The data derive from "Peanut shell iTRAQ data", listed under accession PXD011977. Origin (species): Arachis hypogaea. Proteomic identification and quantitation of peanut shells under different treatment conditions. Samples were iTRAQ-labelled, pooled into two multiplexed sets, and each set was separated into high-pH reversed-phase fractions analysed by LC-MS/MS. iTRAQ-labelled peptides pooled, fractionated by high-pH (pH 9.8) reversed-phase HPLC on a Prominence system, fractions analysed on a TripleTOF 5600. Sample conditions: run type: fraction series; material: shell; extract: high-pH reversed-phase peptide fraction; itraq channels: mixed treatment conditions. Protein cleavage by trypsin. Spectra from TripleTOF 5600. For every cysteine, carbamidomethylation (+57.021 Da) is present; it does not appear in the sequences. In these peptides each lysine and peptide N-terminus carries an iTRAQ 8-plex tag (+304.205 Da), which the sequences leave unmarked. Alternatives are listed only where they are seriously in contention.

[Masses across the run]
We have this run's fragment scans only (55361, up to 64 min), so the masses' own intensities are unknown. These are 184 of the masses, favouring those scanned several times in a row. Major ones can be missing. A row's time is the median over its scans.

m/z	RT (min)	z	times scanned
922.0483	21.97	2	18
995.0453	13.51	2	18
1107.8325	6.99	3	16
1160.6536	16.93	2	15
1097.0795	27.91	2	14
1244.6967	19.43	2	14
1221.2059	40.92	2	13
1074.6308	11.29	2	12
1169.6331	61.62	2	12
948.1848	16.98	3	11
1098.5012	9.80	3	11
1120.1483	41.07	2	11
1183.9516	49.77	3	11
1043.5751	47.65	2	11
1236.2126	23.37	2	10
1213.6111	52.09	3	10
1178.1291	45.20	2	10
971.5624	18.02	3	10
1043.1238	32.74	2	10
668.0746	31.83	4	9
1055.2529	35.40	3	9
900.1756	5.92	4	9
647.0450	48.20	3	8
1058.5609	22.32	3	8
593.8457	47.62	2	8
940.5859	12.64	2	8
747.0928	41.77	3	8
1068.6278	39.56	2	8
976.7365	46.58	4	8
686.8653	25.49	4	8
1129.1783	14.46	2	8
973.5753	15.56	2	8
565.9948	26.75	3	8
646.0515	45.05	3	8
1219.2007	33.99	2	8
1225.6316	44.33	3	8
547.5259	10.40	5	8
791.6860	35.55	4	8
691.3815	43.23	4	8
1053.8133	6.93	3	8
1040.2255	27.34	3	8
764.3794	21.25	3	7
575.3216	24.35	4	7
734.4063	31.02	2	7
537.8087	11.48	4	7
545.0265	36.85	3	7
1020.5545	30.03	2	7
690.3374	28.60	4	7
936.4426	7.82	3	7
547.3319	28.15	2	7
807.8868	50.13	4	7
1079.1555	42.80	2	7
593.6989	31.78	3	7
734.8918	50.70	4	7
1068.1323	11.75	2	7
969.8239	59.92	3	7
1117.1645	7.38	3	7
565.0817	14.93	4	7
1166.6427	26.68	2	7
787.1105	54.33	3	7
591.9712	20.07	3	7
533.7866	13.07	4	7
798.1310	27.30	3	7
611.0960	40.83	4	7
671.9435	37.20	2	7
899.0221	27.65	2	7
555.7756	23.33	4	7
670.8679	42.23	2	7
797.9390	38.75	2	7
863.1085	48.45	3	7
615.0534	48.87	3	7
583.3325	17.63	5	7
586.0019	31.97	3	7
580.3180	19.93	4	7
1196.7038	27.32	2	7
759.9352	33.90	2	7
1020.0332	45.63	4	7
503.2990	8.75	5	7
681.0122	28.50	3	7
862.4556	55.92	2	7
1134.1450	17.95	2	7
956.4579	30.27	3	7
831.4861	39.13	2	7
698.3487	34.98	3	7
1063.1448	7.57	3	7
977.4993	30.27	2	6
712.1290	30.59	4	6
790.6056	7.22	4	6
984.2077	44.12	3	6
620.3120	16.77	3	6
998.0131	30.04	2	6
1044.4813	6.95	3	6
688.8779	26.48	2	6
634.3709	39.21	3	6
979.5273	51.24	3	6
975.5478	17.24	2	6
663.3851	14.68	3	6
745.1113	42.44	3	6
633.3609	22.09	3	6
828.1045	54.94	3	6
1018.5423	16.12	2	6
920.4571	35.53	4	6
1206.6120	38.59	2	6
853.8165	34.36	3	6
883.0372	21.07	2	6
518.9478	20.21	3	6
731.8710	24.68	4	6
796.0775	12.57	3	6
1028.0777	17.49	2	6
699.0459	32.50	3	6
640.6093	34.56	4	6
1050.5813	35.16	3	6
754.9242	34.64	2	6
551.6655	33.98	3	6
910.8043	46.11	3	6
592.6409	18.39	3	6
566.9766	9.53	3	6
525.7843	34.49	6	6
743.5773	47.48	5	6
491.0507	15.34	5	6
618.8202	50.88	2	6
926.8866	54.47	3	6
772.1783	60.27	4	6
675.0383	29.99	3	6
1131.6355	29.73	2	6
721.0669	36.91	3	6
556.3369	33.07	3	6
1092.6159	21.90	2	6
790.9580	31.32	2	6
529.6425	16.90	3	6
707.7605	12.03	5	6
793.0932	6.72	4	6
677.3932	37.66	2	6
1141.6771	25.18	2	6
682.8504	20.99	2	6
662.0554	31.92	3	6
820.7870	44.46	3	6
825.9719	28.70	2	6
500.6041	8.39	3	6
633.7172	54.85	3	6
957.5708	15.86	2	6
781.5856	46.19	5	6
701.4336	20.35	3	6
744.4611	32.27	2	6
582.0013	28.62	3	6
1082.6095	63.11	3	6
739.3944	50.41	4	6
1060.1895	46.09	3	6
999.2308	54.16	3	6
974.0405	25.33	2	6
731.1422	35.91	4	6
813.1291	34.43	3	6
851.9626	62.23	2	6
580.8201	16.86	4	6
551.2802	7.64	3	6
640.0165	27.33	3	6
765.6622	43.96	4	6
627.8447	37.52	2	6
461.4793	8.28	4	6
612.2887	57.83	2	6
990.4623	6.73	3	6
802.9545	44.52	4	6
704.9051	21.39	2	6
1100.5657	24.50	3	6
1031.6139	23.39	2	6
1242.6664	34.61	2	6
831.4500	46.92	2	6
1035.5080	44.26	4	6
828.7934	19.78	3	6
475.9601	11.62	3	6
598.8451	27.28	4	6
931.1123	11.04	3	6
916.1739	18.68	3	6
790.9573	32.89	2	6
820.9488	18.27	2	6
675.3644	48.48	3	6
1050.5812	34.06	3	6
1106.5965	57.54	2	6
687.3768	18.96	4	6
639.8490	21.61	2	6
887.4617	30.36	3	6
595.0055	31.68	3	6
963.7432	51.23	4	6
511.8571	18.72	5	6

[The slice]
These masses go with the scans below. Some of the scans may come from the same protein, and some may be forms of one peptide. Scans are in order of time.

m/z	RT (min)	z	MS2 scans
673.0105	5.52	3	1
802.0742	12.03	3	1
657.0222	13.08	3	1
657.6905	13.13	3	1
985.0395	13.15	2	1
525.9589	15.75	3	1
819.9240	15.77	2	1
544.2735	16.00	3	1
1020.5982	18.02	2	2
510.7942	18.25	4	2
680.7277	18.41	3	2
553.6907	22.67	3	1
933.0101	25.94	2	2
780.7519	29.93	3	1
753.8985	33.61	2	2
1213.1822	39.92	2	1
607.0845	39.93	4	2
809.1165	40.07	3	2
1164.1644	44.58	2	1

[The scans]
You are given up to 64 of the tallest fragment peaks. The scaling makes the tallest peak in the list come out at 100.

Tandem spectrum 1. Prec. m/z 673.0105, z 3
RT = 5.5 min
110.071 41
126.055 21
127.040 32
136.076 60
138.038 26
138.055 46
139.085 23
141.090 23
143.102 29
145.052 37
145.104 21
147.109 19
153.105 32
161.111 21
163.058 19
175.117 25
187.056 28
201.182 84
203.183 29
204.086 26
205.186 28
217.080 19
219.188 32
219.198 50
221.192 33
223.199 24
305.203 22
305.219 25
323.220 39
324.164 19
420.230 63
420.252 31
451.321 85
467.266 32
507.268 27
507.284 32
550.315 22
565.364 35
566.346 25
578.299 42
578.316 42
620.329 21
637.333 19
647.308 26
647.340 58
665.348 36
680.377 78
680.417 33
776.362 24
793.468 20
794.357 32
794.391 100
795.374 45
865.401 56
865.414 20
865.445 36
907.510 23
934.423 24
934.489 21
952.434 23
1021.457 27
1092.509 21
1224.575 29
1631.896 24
Peptide candidates:
1. DSASEASSANLN(+0.98)NK [toss-up, 55%]
2. DSASEASSANLNN(+0.98)K [toss-up, 40%]
These differ only in where the modification sits.
Source protein: DUF4057 domain-containing protein (Ahy_A10g050278, A0A445B915)
Fragment ions for the first candidate: y1 (451.321), b2 (507.268), a3 (550.315), y2 (565.364), b3 (578.316), b4-H2O (647.340), b4 (665.348), y3 (680.377), b5-H2O (776.362), y4 (793.468), b5 (794.391), b6 (865.414), y5 (907.510), b7 (952.434), b8-H2O (1021.457), b9-H2O (1092.509), b10 (1224.575)

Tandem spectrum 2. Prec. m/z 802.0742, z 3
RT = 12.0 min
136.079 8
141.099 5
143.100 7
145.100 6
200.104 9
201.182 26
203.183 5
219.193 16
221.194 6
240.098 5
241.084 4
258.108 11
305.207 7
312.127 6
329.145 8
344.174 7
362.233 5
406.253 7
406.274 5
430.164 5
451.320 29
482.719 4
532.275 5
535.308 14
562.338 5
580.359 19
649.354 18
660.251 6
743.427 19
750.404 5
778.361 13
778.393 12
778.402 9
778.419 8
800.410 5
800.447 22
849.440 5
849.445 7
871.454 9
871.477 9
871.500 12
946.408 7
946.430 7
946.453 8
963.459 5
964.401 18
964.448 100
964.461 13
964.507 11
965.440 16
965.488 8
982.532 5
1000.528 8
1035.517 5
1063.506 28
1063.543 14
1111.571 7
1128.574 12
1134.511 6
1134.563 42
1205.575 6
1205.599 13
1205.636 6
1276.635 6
Peptide candidates:
1. TENEADVAAAQEAGYEK [near certain, 99%]
Source protein: Delta-1-pyrroline-5-carboxylate synthase (Ahy_A03g011406, A0A445DQM8)
Fragment ions: int(AQ) (200.104), int(QE-H2O) (240.098), int(QE) (258.108), int(AQE) (329.145), b1 (406.253), y1 (451.320), b2 (535.308), y2 (580.359), b3 (649.354), y3 (743.427), b4 (778.393), y12++ (778.402), y4 (800.447), b5 (849.440), y5 (871.477), b6-H2O (946.430), b6 (964.448), y6-H2O (982.532), y6 (1000.528), b7 (1063.506), y7-NH3 (1111.571), y7 (1128.574), b8 (1134.563), b9 (1205.599), b10 (1276.635)

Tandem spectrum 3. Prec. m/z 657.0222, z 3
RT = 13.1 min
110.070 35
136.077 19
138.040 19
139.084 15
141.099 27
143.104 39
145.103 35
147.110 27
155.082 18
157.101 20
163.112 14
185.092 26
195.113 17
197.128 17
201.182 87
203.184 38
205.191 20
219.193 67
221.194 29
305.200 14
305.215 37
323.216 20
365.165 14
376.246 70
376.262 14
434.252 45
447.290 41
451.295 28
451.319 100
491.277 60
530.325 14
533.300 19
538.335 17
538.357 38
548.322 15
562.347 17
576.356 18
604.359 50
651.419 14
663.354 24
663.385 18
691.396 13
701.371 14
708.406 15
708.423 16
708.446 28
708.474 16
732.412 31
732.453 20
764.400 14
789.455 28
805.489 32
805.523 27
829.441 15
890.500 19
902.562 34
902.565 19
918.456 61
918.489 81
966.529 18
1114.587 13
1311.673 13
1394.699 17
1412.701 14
Peptide candidates:
1. EGLQGELTEEQK [near certain, 99%]
Source protein: Pre-mRNA-processing factor 17 (DS421_19g661800, A0A6B9VCX1)
Fragment ions: whole tag (305.215), b1 (434.252), y1 (451.319), b2 (491.277), y2-NH3 (562.347), a3 (576.356), b3 (604.359), y3-NH3 (691.396), y3 (708.423), b4 (732.412), b5 (789.455), b6 (918.489), b8-H2O (1114.587)

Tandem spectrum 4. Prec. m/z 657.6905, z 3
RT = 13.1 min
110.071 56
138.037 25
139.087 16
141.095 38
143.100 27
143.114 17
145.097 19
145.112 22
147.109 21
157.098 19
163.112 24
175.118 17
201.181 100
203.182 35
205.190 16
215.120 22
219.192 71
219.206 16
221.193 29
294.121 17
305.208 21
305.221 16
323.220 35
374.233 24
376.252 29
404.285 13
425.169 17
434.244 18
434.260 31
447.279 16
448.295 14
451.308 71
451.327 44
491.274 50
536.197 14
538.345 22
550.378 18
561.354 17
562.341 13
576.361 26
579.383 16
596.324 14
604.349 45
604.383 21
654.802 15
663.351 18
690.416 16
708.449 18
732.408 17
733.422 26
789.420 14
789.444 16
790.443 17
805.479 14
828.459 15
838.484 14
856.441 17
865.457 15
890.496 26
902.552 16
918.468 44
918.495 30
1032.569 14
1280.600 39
Peptide candidates:
1. EGLQGELTEEQK via the M+2 peak [near certain, 98%]
Source protein: Pre-mRNA-processing factor 17 (DS421_19g661800, A0A6B9VCX1)
Fragment ions: b1 (434.260), b2 (491.274), y2-NH3 (562.341), a3 (576.361), y2 (579.383), b3 (604.349), y3-H2O (690.416), b4 (732.408), b5 (789.444), b5 M+1 (790.443), a6 (890.496), b6 (918.495)

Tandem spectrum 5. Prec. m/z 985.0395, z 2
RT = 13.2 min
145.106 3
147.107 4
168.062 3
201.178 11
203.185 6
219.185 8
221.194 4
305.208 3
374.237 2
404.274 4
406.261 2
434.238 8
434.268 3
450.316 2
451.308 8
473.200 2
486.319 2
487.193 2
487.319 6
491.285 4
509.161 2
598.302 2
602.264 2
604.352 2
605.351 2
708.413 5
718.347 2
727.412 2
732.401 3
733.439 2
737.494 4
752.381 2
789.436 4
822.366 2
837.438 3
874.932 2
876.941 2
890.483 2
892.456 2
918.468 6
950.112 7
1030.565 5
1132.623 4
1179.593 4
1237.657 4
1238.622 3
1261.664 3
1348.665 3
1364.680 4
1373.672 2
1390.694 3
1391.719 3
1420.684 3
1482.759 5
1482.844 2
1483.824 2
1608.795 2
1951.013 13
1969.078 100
The same neutral mass as scan 3, at another charge and at about the same time. Recurring here: scan 3's b2, b3, b5, b6 and y3.
Peptide candidates:
1. EGLQGELTEEQK [very likely, 90%]
Source protein: Pre-mRNA-processing factor 17 (DS421_19g661800, A0A6B9VCX1)
Fragment ions: a1 (406.261), b2 (491.285), b3 (604.352), y3 (708.413), b5 (789.436), a6 (890.483), b6 (918.468), b8 (1132.623), y8 (1237.657), b9 (1261.664), y9-NH3 (1348.665), b10-NH3 (1373.672), b10 (1390.694)

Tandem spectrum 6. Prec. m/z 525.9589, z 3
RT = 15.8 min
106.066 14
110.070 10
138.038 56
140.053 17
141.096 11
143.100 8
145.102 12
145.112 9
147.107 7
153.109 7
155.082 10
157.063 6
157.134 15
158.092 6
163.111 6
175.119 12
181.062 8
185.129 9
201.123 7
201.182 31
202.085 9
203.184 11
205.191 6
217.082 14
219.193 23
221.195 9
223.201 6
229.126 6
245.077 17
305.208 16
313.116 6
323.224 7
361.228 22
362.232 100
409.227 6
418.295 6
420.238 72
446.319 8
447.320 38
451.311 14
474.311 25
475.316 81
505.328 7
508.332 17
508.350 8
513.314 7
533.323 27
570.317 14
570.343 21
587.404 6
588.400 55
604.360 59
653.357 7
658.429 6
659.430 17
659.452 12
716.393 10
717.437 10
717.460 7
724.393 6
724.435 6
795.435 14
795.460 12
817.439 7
Peptide candidates:
1. DIAIAAM(+15.99)GPIQR [near certain, 99%]
Source protein: mitochondrial processing peptidase (Ahy_A07g036377, A0A445CG04)
Fragment ions: y1-NH3 (158.092), y1 (175.119), b1 (420.238), a2 (505.328), y4 (513.314), b2 (533.323), y11-NH3++ (570.317), y5 (570.343), b3 (604.360), b4 (717.437)

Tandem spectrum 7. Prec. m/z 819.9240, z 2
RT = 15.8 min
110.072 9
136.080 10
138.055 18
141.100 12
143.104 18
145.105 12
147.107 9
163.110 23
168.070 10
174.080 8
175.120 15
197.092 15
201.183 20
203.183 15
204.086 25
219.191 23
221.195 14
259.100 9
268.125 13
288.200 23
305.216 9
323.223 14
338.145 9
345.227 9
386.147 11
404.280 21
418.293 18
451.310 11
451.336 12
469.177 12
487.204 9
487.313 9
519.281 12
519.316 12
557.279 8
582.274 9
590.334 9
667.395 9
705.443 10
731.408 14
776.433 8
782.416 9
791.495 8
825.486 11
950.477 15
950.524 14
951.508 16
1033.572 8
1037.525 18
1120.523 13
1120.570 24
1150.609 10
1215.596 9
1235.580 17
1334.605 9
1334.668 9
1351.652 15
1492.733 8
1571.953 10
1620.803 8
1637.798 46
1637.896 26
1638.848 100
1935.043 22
Peptide candidates:
1. VDAWSSLLGACR [likely, 70%]
Source protein: DYW domain-containing protein (Ahy_B08g089995, A0A444XZD5), if the peptide is right
Fragment ions: y1 (175.120), b1 (404.280), b2 (519.316), b3 (590.334), b4 (776.433), b6 (950.477), y10 (1120.570), y11 (1235.580)

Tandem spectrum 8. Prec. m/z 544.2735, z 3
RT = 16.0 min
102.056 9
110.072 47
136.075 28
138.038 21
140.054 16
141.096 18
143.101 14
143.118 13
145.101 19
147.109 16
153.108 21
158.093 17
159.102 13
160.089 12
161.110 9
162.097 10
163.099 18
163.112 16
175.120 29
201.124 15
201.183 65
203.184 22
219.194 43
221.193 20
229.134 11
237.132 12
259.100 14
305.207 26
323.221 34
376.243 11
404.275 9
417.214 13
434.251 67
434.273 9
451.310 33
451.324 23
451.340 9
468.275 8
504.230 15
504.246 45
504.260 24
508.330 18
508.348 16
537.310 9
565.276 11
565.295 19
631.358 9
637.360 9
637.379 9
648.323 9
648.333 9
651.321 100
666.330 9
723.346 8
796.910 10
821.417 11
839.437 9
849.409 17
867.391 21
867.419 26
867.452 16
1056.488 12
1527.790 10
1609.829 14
Peptide candidates:
1. EMTGSGIFSGNAR [near certain, 99%]
Source protein: DUF4057 domain-containing protein (Ahy_A10g050278, A0A445B915)
Fragment ions: y1-NH3 (158.093), y1 (175.120), y2-NH3 (229.134), y4 (417.214), b1 (434.251), y5 (504.246), a2 (537.310), b2 (565.295), b3-H2O (648.333), y6 (651.321), b3 (666.330), y8 (821.417), b6-H2O (849.409), b6 (867.419)

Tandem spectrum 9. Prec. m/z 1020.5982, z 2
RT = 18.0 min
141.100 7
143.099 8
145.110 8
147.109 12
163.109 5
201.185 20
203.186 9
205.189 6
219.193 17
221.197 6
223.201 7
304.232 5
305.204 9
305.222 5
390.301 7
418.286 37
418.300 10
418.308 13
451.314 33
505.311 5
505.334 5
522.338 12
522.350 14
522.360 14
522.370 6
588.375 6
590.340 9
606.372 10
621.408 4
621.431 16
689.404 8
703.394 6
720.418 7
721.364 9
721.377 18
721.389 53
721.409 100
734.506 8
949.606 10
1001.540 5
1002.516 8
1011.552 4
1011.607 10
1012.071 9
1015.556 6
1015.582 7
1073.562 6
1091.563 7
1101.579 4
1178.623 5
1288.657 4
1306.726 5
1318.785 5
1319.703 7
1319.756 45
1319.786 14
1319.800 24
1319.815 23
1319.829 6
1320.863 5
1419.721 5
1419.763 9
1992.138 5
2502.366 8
Peptide candidates:
1. LSTDPTTASQLVAK [near certain, 99%]
Source protein: mitochondrial processing peptidase (Ahy_A07g036377, A0A445CG04)
Fragment ions: a1 (390.301), b1 (418.300), y1 (451.314), b2 (505.334), y2 (522.360), b3-H2O (588.375), b3 (606.372), y3 (621.431), b4-H2O (703.394), b4 (721.409), y4 (734.506), y6 (949.606), parent-H2O++ (1011.607), parent-NH3++ (1012.071), b8-H2O (1073.562), b9 (1178.623), b10-H2O (1288.657), y10 (1319.786), b11 (1419.763)

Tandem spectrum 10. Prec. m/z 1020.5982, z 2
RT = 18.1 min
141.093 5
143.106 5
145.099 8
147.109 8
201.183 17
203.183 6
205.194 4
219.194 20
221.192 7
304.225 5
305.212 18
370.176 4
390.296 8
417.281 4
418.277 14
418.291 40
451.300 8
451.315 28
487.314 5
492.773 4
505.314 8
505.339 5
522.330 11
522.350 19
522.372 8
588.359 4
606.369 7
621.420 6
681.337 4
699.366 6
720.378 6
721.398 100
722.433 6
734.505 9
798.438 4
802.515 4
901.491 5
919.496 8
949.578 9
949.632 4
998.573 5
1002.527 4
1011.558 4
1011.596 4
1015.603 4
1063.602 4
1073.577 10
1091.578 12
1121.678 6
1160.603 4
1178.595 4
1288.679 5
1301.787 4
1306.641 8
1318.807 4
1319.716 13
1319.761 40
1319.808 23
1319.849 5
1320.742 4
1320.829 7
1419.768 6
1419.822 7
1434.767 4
Same precursor as scan 9 and at about the same time. Recurring here: scan 9's b3, b4, b11, y1, y2, y3, y4 and y10.
Peptide candidates:
1. LSTDPTTASQLVAK [near certain, 99%]
Source protein: mitochondrial processing peptidase (Ahy_A07g036377, A0A445CG04)
Fragment ions: whole tag (305.212), a1 (390.296), b1 (418.291), y1 (451.315), b2-H2O (487.314), y2 (522.350), b3-H2O (588.359), b3 (606.369), y3 (621.420), b4 (721.398), y4 (734.505), b6-H2O (901.491), b6 (919.496), y6 (949.578), b7-H2O (1002.527), parent-H2O++ (1011.596), b8-H2O (1073.577), b8 (1091.578), y8 (1121.678), b9-H2O (1160.603), b9 (1178.595), b10-H2O (1288.679), y10-H2O (1301.787), y10 (1319.761), b11 (1419.768)

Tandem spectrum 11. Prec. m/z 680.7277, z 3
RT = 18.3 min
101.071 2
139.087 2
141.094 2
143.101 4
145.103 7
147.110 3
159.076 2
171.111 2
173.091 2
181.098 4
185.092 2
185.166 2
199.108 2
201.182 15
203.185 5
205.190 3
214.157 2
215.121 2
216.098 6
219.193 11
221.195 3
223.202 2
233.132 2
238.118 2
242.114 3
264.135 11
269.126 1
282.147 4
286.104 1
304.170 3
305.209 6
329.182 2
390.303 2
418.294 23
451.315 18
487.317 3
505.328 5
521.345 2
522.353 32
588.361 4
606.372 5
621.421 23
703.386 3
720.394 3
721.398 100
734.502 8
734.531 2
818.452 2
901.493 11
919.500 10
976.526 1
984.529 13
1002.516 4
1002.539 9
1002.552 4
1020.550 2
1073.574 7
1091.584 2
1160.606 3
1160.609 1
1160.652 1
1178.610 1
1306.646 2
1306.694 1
The same neutral mass as scan 9, in a different charge state and at about the same time. Recurring here: scan 9's b2, b3, b4, b9, y1, y2, y3 and y4.
Peptide candidates:
1. LSTDPTTASQLVAK [near certain, 99%]
Source protein: mitochondrial processing peptidase (Ahy_A07g036377, A0A445CG04)
Fragment ions: imm. Q (101.071), int(AS) (159.076), int(VA) (171.111), int(TA) (173.091), int(PT-H2O) (181.098), int(PT) (199.108), int(SQ) (216.098), whole tag (305.209), int(SQL) (329.182), a1 (390.303), b1 (418.294), y1 (451.315), b2-H2O (487.317), b2 (505.328), y2 (522.353), b3-H2O (588.361), b3 (606.372), y3 (621.421), b4-H2O (703.386), b4 (721.398), y4 (734.502), b5 (818.452), b6-H2O (901.493), b6 (919.500), b7-H2O (1002.539), b7 (1020.550), b8-H2O (1073.574), b8 (1091.584), b9-H2O (1160.609), b9 (1178.610)

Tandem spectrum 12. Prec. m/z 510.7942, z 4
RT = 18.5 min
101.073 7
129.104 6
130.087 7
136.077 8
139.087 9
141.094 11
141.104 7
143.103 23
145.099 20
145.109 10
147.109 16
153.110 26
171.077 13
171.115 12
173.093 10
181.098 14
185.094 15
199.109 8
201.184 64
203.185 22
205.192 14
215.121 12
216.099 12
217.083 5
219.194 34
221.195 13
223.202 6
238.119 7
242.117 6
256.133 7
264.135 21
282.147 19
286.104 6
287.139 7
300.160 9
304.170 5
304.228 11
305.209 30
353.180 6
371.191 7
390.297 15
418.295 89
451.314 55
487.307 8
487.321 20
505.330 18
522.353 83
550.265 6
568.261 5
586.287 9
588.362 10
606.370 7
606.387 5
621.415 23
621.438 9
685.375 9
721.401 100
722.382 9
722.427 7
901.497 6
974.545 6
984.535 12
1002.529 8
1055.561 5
Same neutral mass as scan 11, in a different charge state and at about the same time. Recurring here: that scan's b1, b2, b3, b4, y1, y2 and y3.
Peptide candidates:
1. LSTDPTTASQLVAK [near certain, 99%]
Source protein: mitochondrial processing peptidase (Ahy_A07g036377, A0A445CG04)
Fragment ions: int(TA) (173.093), whole tag (305.209), int(PTTA) (371.191), a1 (390.297), b1 (418.295), y1 (451.314), b2-H2O (487.321), b2 (505.330), y2 (522.353), b3-H2O (588.362), b3 (606.370), y3 (621.415), b4 (721.401), b6-H2O (901.497), b7-H2O (1002.529)

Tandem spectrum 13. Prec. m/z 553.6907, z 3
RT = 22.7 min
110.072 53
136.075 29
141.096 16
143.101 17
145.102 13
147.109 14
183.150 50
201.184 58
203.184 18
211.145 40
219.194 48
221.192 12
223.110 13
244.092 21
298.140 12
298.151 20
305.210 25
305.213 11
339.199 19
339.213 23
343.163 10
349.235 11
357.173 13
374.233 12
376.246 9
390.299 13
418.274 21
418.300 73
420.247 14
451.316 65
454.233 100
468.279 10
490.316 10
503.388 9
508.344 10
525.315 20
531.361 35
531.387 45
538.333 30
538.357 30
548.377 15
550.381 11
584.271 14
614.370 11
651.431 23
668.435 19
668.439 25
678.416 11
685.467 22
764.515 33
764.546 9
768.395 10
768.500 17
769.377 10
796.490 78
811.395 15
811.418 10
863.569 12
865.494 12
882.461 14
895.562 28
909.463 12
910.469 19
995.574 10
Peptide candidates:
1. LIHQVLLSK [near certain, 99%]
Source protein: Glycosyltransferase (Ahy_A06g030587, A0A445CWT8)
Fragment ions: imm. H (110.072), whole tag (305.210), a1 (390.299), b1 (418.300), y1 (451.316), a2 (503.388), b2 (531.387), y2 (538.357), y3 (651.431), b3 (668.439), y4 (764.515), a4 (768.500), b4 (796.490), b5 (895.562)

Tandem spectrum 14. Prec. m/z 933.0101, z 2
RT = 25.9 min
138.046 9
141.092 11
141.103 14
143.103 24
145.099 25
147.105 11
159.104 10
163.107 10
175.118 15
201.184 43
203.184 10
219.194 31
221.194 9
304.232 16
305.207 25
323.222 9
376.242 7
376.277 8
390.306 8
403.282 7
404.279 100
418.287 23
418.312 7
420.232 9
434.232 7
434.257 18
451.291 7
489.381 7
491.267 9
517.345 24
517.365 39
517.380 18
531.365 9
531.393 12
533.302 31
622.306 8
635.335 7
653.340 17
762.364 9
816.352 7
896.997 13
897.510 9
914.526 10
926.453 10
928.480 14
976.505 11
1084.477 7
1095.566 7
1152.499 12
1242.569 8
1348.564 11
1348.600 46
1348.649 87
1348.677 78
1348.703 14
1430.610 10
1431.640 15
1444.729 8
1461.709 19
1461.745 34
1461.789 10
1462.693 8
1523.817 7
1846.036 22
Peptide candidates:
1. VIPVFNENDAVSTR [very likely, 90%]
Source protein: Delta-1-pyrroline-5-carboxylate synthase (Ahy_A03g011406, A0A445DQM8)
Fragment ions: y1 (175.118), b1 (404.279), b2 (517.365), y5 (533.302), y7 (762.364), y12 (1348.649), y13-NH3 (1444.729), y13 (1461.745)

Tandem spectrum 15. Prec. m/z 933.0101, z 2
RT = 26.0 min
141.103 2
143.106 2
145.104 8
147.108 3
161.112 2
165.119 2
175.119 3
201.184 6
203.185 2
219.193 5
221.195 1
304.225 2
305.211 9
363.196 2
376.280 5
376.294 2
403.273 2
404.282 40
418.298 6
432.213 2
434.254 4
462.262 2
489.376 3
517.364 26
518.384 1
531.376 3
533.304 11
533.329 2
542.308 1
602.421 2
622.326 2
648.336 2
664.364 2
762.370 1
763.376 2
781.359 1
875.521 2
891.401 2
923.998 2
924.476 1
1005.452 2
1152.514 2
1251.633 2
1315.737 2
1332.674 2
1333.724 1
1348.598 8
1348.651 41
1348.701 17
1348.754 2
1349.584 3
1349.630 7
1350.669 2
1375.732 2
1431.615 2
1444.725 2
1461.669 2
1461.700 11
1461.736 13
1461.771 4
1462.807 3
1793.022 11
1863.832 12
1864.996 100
Same precursor as scan 14 and at about the same time. Shared peaks include scan 14's b1, b2, y1, y5, y7, y12 and y13.
Peptide candidates:
1. VIPVFNENDAVSTR [near certain, 99%]
Source protein: Delta-1-pyrroline-5-carboxylate synthase (Ahy_A03g011406, A0A445DQM8)
Fragment ions: y1 (175.119), whole tag (305.211), y3 (363.196), a1 (376.280), b1 (404.282), y4 (462.262), a2 (489.376), b2 (517.364), y5 (533.304), y6 (648.336), y7 (762.370), y8 (891.401), parent-H2O++ (923.998), parent-NH3++ (924.476), y9 (1005.452), y10 (1152.514), y12 (1348.651), y13-NH3 (1444.725), y13 (1461.736), parent (1864.996)

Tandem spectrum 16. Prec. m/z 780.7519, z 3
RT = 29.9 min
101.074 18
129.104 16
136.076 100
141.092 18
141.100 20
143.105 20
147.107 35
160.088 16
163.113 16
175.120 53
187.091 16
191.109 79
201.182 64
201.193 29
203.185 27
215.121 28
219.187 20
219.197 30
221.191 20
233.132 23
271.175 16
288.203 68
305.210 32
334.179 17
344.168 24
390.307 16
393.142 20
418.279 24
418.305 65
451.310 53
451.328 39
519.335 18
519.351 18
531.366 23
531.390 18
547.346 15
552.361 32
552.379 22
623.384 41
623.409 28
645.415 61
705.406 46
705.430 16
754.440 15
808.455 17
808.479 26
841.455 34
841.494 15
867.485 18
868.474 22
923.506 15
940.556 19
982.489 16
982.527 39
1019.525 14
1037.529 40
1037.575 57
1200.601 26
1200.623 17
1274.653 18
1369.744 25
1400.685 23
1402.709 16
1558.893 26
Peptide candidates:
1. LLNYN(+0.98)NYAEVSMATK [very likely, 95%]
Source protein: oligopeptidase A (Ahy_A03g011221, A0A445DQ26)
Fragment ions: imm. Y (136.076), whole tag (305.210), a1 (390.307), b1 (418.305), y1 (451.310), b2 (531.390), y2 (552.361), y3 (623.409), b3 (645.415), y4 (754.440), b4 (808.479), y5 (841.455), b5 (923.506), y6 (940.556), b6-H2O (1019.525), b6 (1037.575), b7 (1200.623), b9 (1400.685)

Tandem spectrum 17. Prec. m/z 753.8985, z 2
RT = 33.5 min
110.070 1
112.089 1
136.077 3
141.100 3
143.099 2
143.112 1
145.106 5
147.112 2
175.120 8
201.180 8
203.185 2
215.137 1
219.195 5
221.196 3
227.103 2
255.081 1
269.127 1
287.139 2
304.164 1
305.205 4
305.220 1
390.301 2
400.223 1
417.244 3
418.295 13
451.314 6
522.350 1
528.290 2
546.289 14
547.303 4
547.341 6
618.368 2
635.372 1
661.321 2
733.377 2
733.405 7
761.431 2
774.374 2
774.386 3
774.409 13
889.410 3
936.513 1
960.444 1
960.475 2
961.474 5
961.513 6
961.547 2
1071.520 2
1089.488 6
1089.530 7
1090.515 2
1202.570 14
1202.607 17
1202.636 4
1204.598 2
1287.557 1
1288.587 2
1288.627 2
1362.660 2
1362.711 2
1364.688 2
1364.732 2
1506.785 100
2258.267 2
Peptide candidates:
1. LEADLDELER [near certain, 99%]
Source protein: oligopeptidase A (Ahy_A03g011221, A0A445DQ26)
Fragment ions: y1 (175.120), y2-NH3 (287.139), y2 (304.164), a1 (390.301), y3-NH3 (400.223), y3 (417.244), b1 (418.295), y4 (546.289), b2 (547.341), b3 (618.368), y5 (661.321), b4 (733.405), y6 (774.409), y7 (889.410), y8 (960.475), b6 (961.513), y9 (1089.488)

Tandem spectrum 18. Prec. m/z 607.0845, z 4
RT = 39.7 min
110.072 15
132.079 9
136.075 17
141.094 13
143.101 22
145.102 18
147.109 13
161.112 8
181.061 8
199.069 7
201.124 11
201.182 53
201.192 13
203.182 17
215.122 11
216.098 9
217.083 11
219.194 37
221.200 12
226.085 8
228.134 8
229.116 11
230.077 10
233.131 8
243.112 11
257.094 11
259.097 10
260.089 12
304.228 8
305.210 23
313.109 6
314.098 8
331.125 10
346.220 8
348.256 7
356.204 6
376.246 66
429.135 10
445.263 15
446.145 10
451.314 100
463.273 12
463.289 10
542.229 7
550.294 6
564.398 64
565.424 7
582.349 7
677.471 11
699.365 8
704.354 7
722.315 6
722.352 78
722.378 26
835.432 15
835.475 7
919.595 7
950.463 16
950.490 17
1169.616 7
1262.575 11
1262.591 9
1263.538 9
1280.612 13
Peptide candidates:
1. ASSGDLDNTDIINQILK [near certain, 99%]
Source protein: oligopeptidase A (Ahy_A03g011221, A0A445DQ26)
Fragment ions: whole tag (305.210), a1 (348.256), b1 (376.246), b2-H2O (445.263), int(DNTD) (446.145), y1 (451.314), b2 (463.289), y2 (564.398), y3 (677.471), b5-H2O (704.354), b5 (722.352), b6 (835.432), y5 (919.595), b7 (950.463), b10-H2O (1262.575), b10-NH3 (1263.538), b10 (1280.612)

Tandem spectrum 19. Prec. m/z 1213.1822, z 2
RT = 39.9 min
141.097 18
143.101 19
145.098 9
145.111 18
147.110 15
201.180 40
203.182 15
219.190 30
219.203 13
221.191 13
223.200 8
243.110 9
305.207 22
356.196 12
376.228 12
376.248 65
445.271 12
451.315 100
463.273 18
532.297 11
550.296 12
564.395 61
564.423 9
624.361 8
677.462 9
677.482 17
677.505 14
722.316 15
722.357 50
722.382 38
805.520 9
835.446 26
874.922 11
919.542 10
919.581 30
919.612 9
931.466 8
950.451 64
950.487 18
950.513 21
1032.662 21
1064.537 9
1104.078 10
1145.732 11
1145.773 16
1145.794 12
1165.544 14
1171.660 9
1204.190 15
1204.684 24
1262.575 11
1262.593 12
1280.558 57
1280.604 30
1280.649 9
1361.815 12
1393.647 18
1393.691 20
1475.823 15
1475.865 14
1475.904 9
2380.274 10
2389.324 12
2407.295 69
The same neutral mass as scan 18, at another charge and at about the same time. Recurring here: scan 18's b1, b5, b6, b10, y1, y2, y3 and y5.
Peptide candidates:
1. ASSGDLDNTDIINQILK [near certain, 99%]
Source protein: oligopeptidase A (Ahy_A03g011221, A0A445DQ26)
Fragment ions: b1 (376.248), b2-H2O (445.271), y1 (451.315), b2 (463.273), b3-H2O (532.297), y2 (564.395), y3 (677.482), b5 (722.357), b6 (835.446), y5 (919.581), b7 (950.487), y6 (1032.662), b8 (1064.537), y7 (1145.773), b9 (1165.544), parent-H2O++ (1204.190), parent-H2O++ M+1 (1204.684), b10-H2O (1262.575), b10 (1280.604), y9 (1361.815), b11 (1393.691), y10 (1475.865)

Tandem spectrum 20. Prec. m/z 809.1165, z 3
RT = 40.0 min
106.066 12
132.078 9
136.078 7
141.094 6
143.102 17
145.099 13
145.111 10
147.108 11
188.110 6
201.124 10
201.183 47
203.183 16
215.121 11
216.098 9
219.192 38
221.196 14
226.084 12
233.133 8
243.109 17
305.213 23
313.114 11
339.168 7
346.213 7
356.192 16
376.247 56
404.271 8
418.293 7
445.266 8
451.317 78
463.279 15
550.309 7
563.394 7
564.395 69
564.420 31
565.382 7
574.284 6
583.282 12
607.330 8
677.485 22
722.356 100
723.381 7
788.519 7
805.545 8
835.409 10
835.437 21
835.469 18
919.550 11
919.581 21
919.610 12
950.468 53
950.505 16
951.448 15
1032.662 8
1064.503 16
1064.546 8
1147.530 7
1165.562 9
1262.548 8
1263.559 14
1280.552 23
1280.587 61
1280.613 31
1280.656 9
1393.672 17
Same neutral mass as scan 18, at another charge and at about the same time. Shared peaks include scan 18's b5, b6, b7, b10, y1, y2, y3 and y5.
Peptide candidates:
1. ASSGDLDNTDIINQILK [near certain, 99%]
Source protein: oligopeptidase A (Ahy_A03g011221, A0A445DQ26)
Fragment ions: int(NT) (216.098), int(NQ) (243.109), int(INQ) (356.192), b1 (376.247), b2-H2O (445.266), y1 (451.317), b2 (463.279), b3 (550.309), y2 (564.395), b4 (607.330), y3 (677.485), b5 (722.356), y4-NH3 (788.519), y4 (805.545), b6 (835.437), y5 (919.581), b7 (950.468), y6 (1032.662), b8 (1064.503), b9-H2O (1147.530), b9 (1165.562), b10-H2O (1262.548), b10-NH3 (1263.559), b10 (1280.587), b11 (1393.672)

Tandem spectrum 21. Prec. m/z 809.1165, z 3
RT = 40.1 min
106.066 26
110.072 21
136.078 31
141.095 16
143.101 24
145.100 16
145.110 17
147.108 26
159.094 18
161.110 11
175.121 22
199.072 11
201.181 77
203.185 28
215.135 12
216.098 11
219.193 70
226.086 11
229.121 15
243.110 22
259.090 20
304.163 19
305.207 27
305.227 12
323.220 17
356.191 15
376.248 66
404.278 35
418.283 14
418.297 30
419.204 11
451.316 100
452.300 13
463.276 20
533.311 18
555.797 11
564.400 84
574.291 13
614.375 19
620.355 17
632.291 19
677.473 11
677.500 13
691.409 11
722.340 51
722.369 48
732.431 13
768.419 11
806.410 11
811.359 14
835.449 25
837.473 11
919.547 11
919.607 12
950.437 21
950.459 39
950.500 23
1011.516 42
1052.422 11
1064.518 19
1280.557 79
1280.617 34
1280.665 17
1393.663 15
Same precursor as scan 20 and at about the same time. Shared peaks include that scan's b5, b6, b7, b8, b11, y1, y2 and y3.
Peptide candidates:
1. ASSGDLDNTDIINQILK [near certain, 99%]
Source protein: oligopeptidase A (Ahy_A03g011221, A0A445DQ26)
Fragment ions: int(INQ) (356.191), b1 (376.248), y1 (451.316), b2 (463.276), y2 (564.400), y3 (677.473), b5 (722.369), b6 (835.449), b7 (950.459), b8 (1064.518), b11 (1393.663)

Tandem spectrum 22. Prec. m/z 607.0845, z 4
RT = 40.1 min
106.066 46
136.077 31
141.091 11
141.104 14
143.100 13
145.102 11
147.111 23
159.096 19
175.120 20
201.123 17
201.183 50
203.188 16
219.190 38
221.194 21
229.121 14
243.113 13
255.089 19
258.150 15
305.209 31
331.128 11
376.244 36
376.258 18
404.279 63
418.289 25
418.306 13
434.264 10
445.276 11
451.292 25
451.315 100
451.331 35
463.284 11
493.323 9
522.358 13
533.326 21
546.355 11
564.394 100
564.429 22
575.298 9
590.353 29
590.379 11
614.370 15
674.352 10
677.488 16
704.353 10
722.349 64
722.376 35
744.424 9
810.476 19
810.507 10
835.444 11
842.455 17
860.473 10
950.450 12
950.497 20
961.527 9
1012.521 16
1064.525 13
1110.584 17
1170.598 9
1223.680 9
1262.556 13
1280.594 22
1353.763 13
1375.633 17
The same precursor as scan 18 and at about the same time. The peaks in common include that scan's b1, b2, b5, b6, b10, y1 and y2.
Peptide candidates:
1. ASSGDLDNTDIINQILK [near certain, 99%]
Source protein: oligopeptidase A (Ahy_A03g011221, A0A445DQ26)
Fragment ions: b1 (376.244), b2-H2O (445.276), y1 (451.315), b2 (463.284), y2 (564.394), y3 (677.488), b5-H2O (704.353), b5 (722.349), b6 (835.444), b8 (1064.525), b10-H2O (1262.556), b10 (1280.594)

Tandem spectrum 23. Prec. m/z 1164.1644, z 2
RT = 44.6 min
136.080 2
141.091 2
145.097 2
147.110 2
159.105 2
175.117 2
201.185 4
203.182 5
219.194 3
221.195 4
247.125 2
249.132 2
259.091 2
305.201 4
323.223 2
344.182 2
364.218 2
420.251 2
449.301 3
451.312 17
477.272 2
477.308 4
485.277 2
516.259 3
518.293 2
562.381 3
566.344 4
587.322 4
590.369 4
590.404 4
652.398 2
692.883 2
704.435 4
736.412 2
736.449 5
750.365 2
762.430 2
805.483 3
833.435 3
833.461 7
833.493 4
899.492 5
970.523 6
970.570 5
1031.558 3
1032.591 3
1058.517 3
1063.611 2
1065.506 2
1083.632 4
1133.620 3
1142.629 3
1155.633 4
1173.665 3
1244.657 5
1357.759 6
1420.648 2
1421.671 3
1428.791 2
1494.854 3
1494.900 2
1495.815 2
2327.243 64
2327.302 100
Peptide candidates: unidentified

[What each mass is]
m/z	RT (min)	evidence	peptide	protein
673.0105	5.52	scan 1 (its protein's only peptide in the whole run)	DSASEASSANLN(+0.98)NK (site uncertain)	DUF4057 domain-containing protein (A0A445B915) (rests on one peptide)
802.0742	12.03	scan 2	TENEADVAAAQEAGYEK	Delta-1-pyrroline-5-carboxylate synthase (A0A445DQM8)
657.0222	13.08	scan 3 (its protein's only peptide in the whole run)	EGLQGELTEEQK	Pre-mRNA-processing factor 17 (A0A6B9VCX1) (rests on one peptide)
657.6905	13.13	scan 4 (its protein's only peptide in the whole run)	EGLQGELTEEQK via the M+2 peak	Pre-mRNA-processing factor 17 (A0A6B9VCX1) (rests on one peptide)
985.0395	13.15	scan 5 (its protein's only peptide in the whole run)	EGLQGELTEEQK	Pre-mRNA-processing factor 17 (A0A6B9VCX1) (rests on one peptide)
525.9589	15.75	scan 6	DIAIAAM(+15.99)GPIQR	mitochondrial processing peptidase (A0A445CG04)
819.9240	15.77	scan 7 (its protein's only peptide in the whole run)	VDAWSSLLGACR (uncertain)	DYW domain-containing protein (A0A444XZD5), if the peptide is right (rests on one peptide)
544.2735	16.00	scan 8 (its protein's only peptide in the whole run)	EMTGSGIFSGNAR	DUF4057 domain-containing protein (A0A445B915) (rests on one peptide)
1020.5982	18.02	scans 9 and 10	LSTDPTTASQLVAK	mitochondrial processing peptidase (A0A445CG04)
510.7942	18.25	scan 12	LSTDPTTASQLVAK	mitochondrial processing peptidase (A0A445CG04)
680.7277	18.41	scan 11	LSTDPTTASQLVAK	mitochondrial processing peptidase (A0A445CG04)
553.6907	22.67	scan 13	LIHQVLLSK	Glycosyltransferase (A0A445CWT8)
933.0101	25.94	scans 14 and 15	VIPVFNENDAVSTR	Delta-1-pyrroline-5-carboxylate synthase (A0A445DQM8)
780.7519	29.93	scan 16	LLNYN(+0.98)NYAEVSMATK	oligopeptidase A (A0A445DQ26)
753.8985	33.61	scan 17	LEADLDELER	oligopeptidase A (A0A445DQ26)
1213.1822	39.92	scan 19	ASSGDLDNTDIINQILK	oligopeptidase A (A0A445DQ26)
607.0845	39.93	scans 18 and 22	ASSGDLDNTDIINQILK	oligopeptidase A (A0A445DQ26)
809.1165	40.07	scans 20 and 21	ASSGDLDNTDIINQILK	oligopeptidase A (A0A445DQ26)
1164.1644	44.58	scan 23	no label	-

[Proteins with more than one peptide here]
- Scans 1 and 8: 2 peptides of DUF4057 domain-containing protein (Ahy_A10g050278, A0A445B915). These scans cover residues 76-102 of its 304 residues.
- Scans 2, 14 and 15: 2 peptides of Delta-1-pyrroline-5-carboxylate synthase (Ahy_A03g011406, A0A445DQM8). These scans cover residues 222-235 and 410-426 of its 755 residues.
- Scans 6, 9, 10, 11 and 12: 2 peptides of mitochondrial processing peptidase (Ahy_A07g036377, A0A445CG04). These scans cover residues 302-315 and 503-514 of its 530 residues.
- Scans 16, 17, 18, 19, 20, 21 and 22: 3 peptides of oligopeptidase A (Ahy_A03g011221, A0A445DQ26). These scans cover residues 39-48, 294-310 and 318-332 of its 739 residues.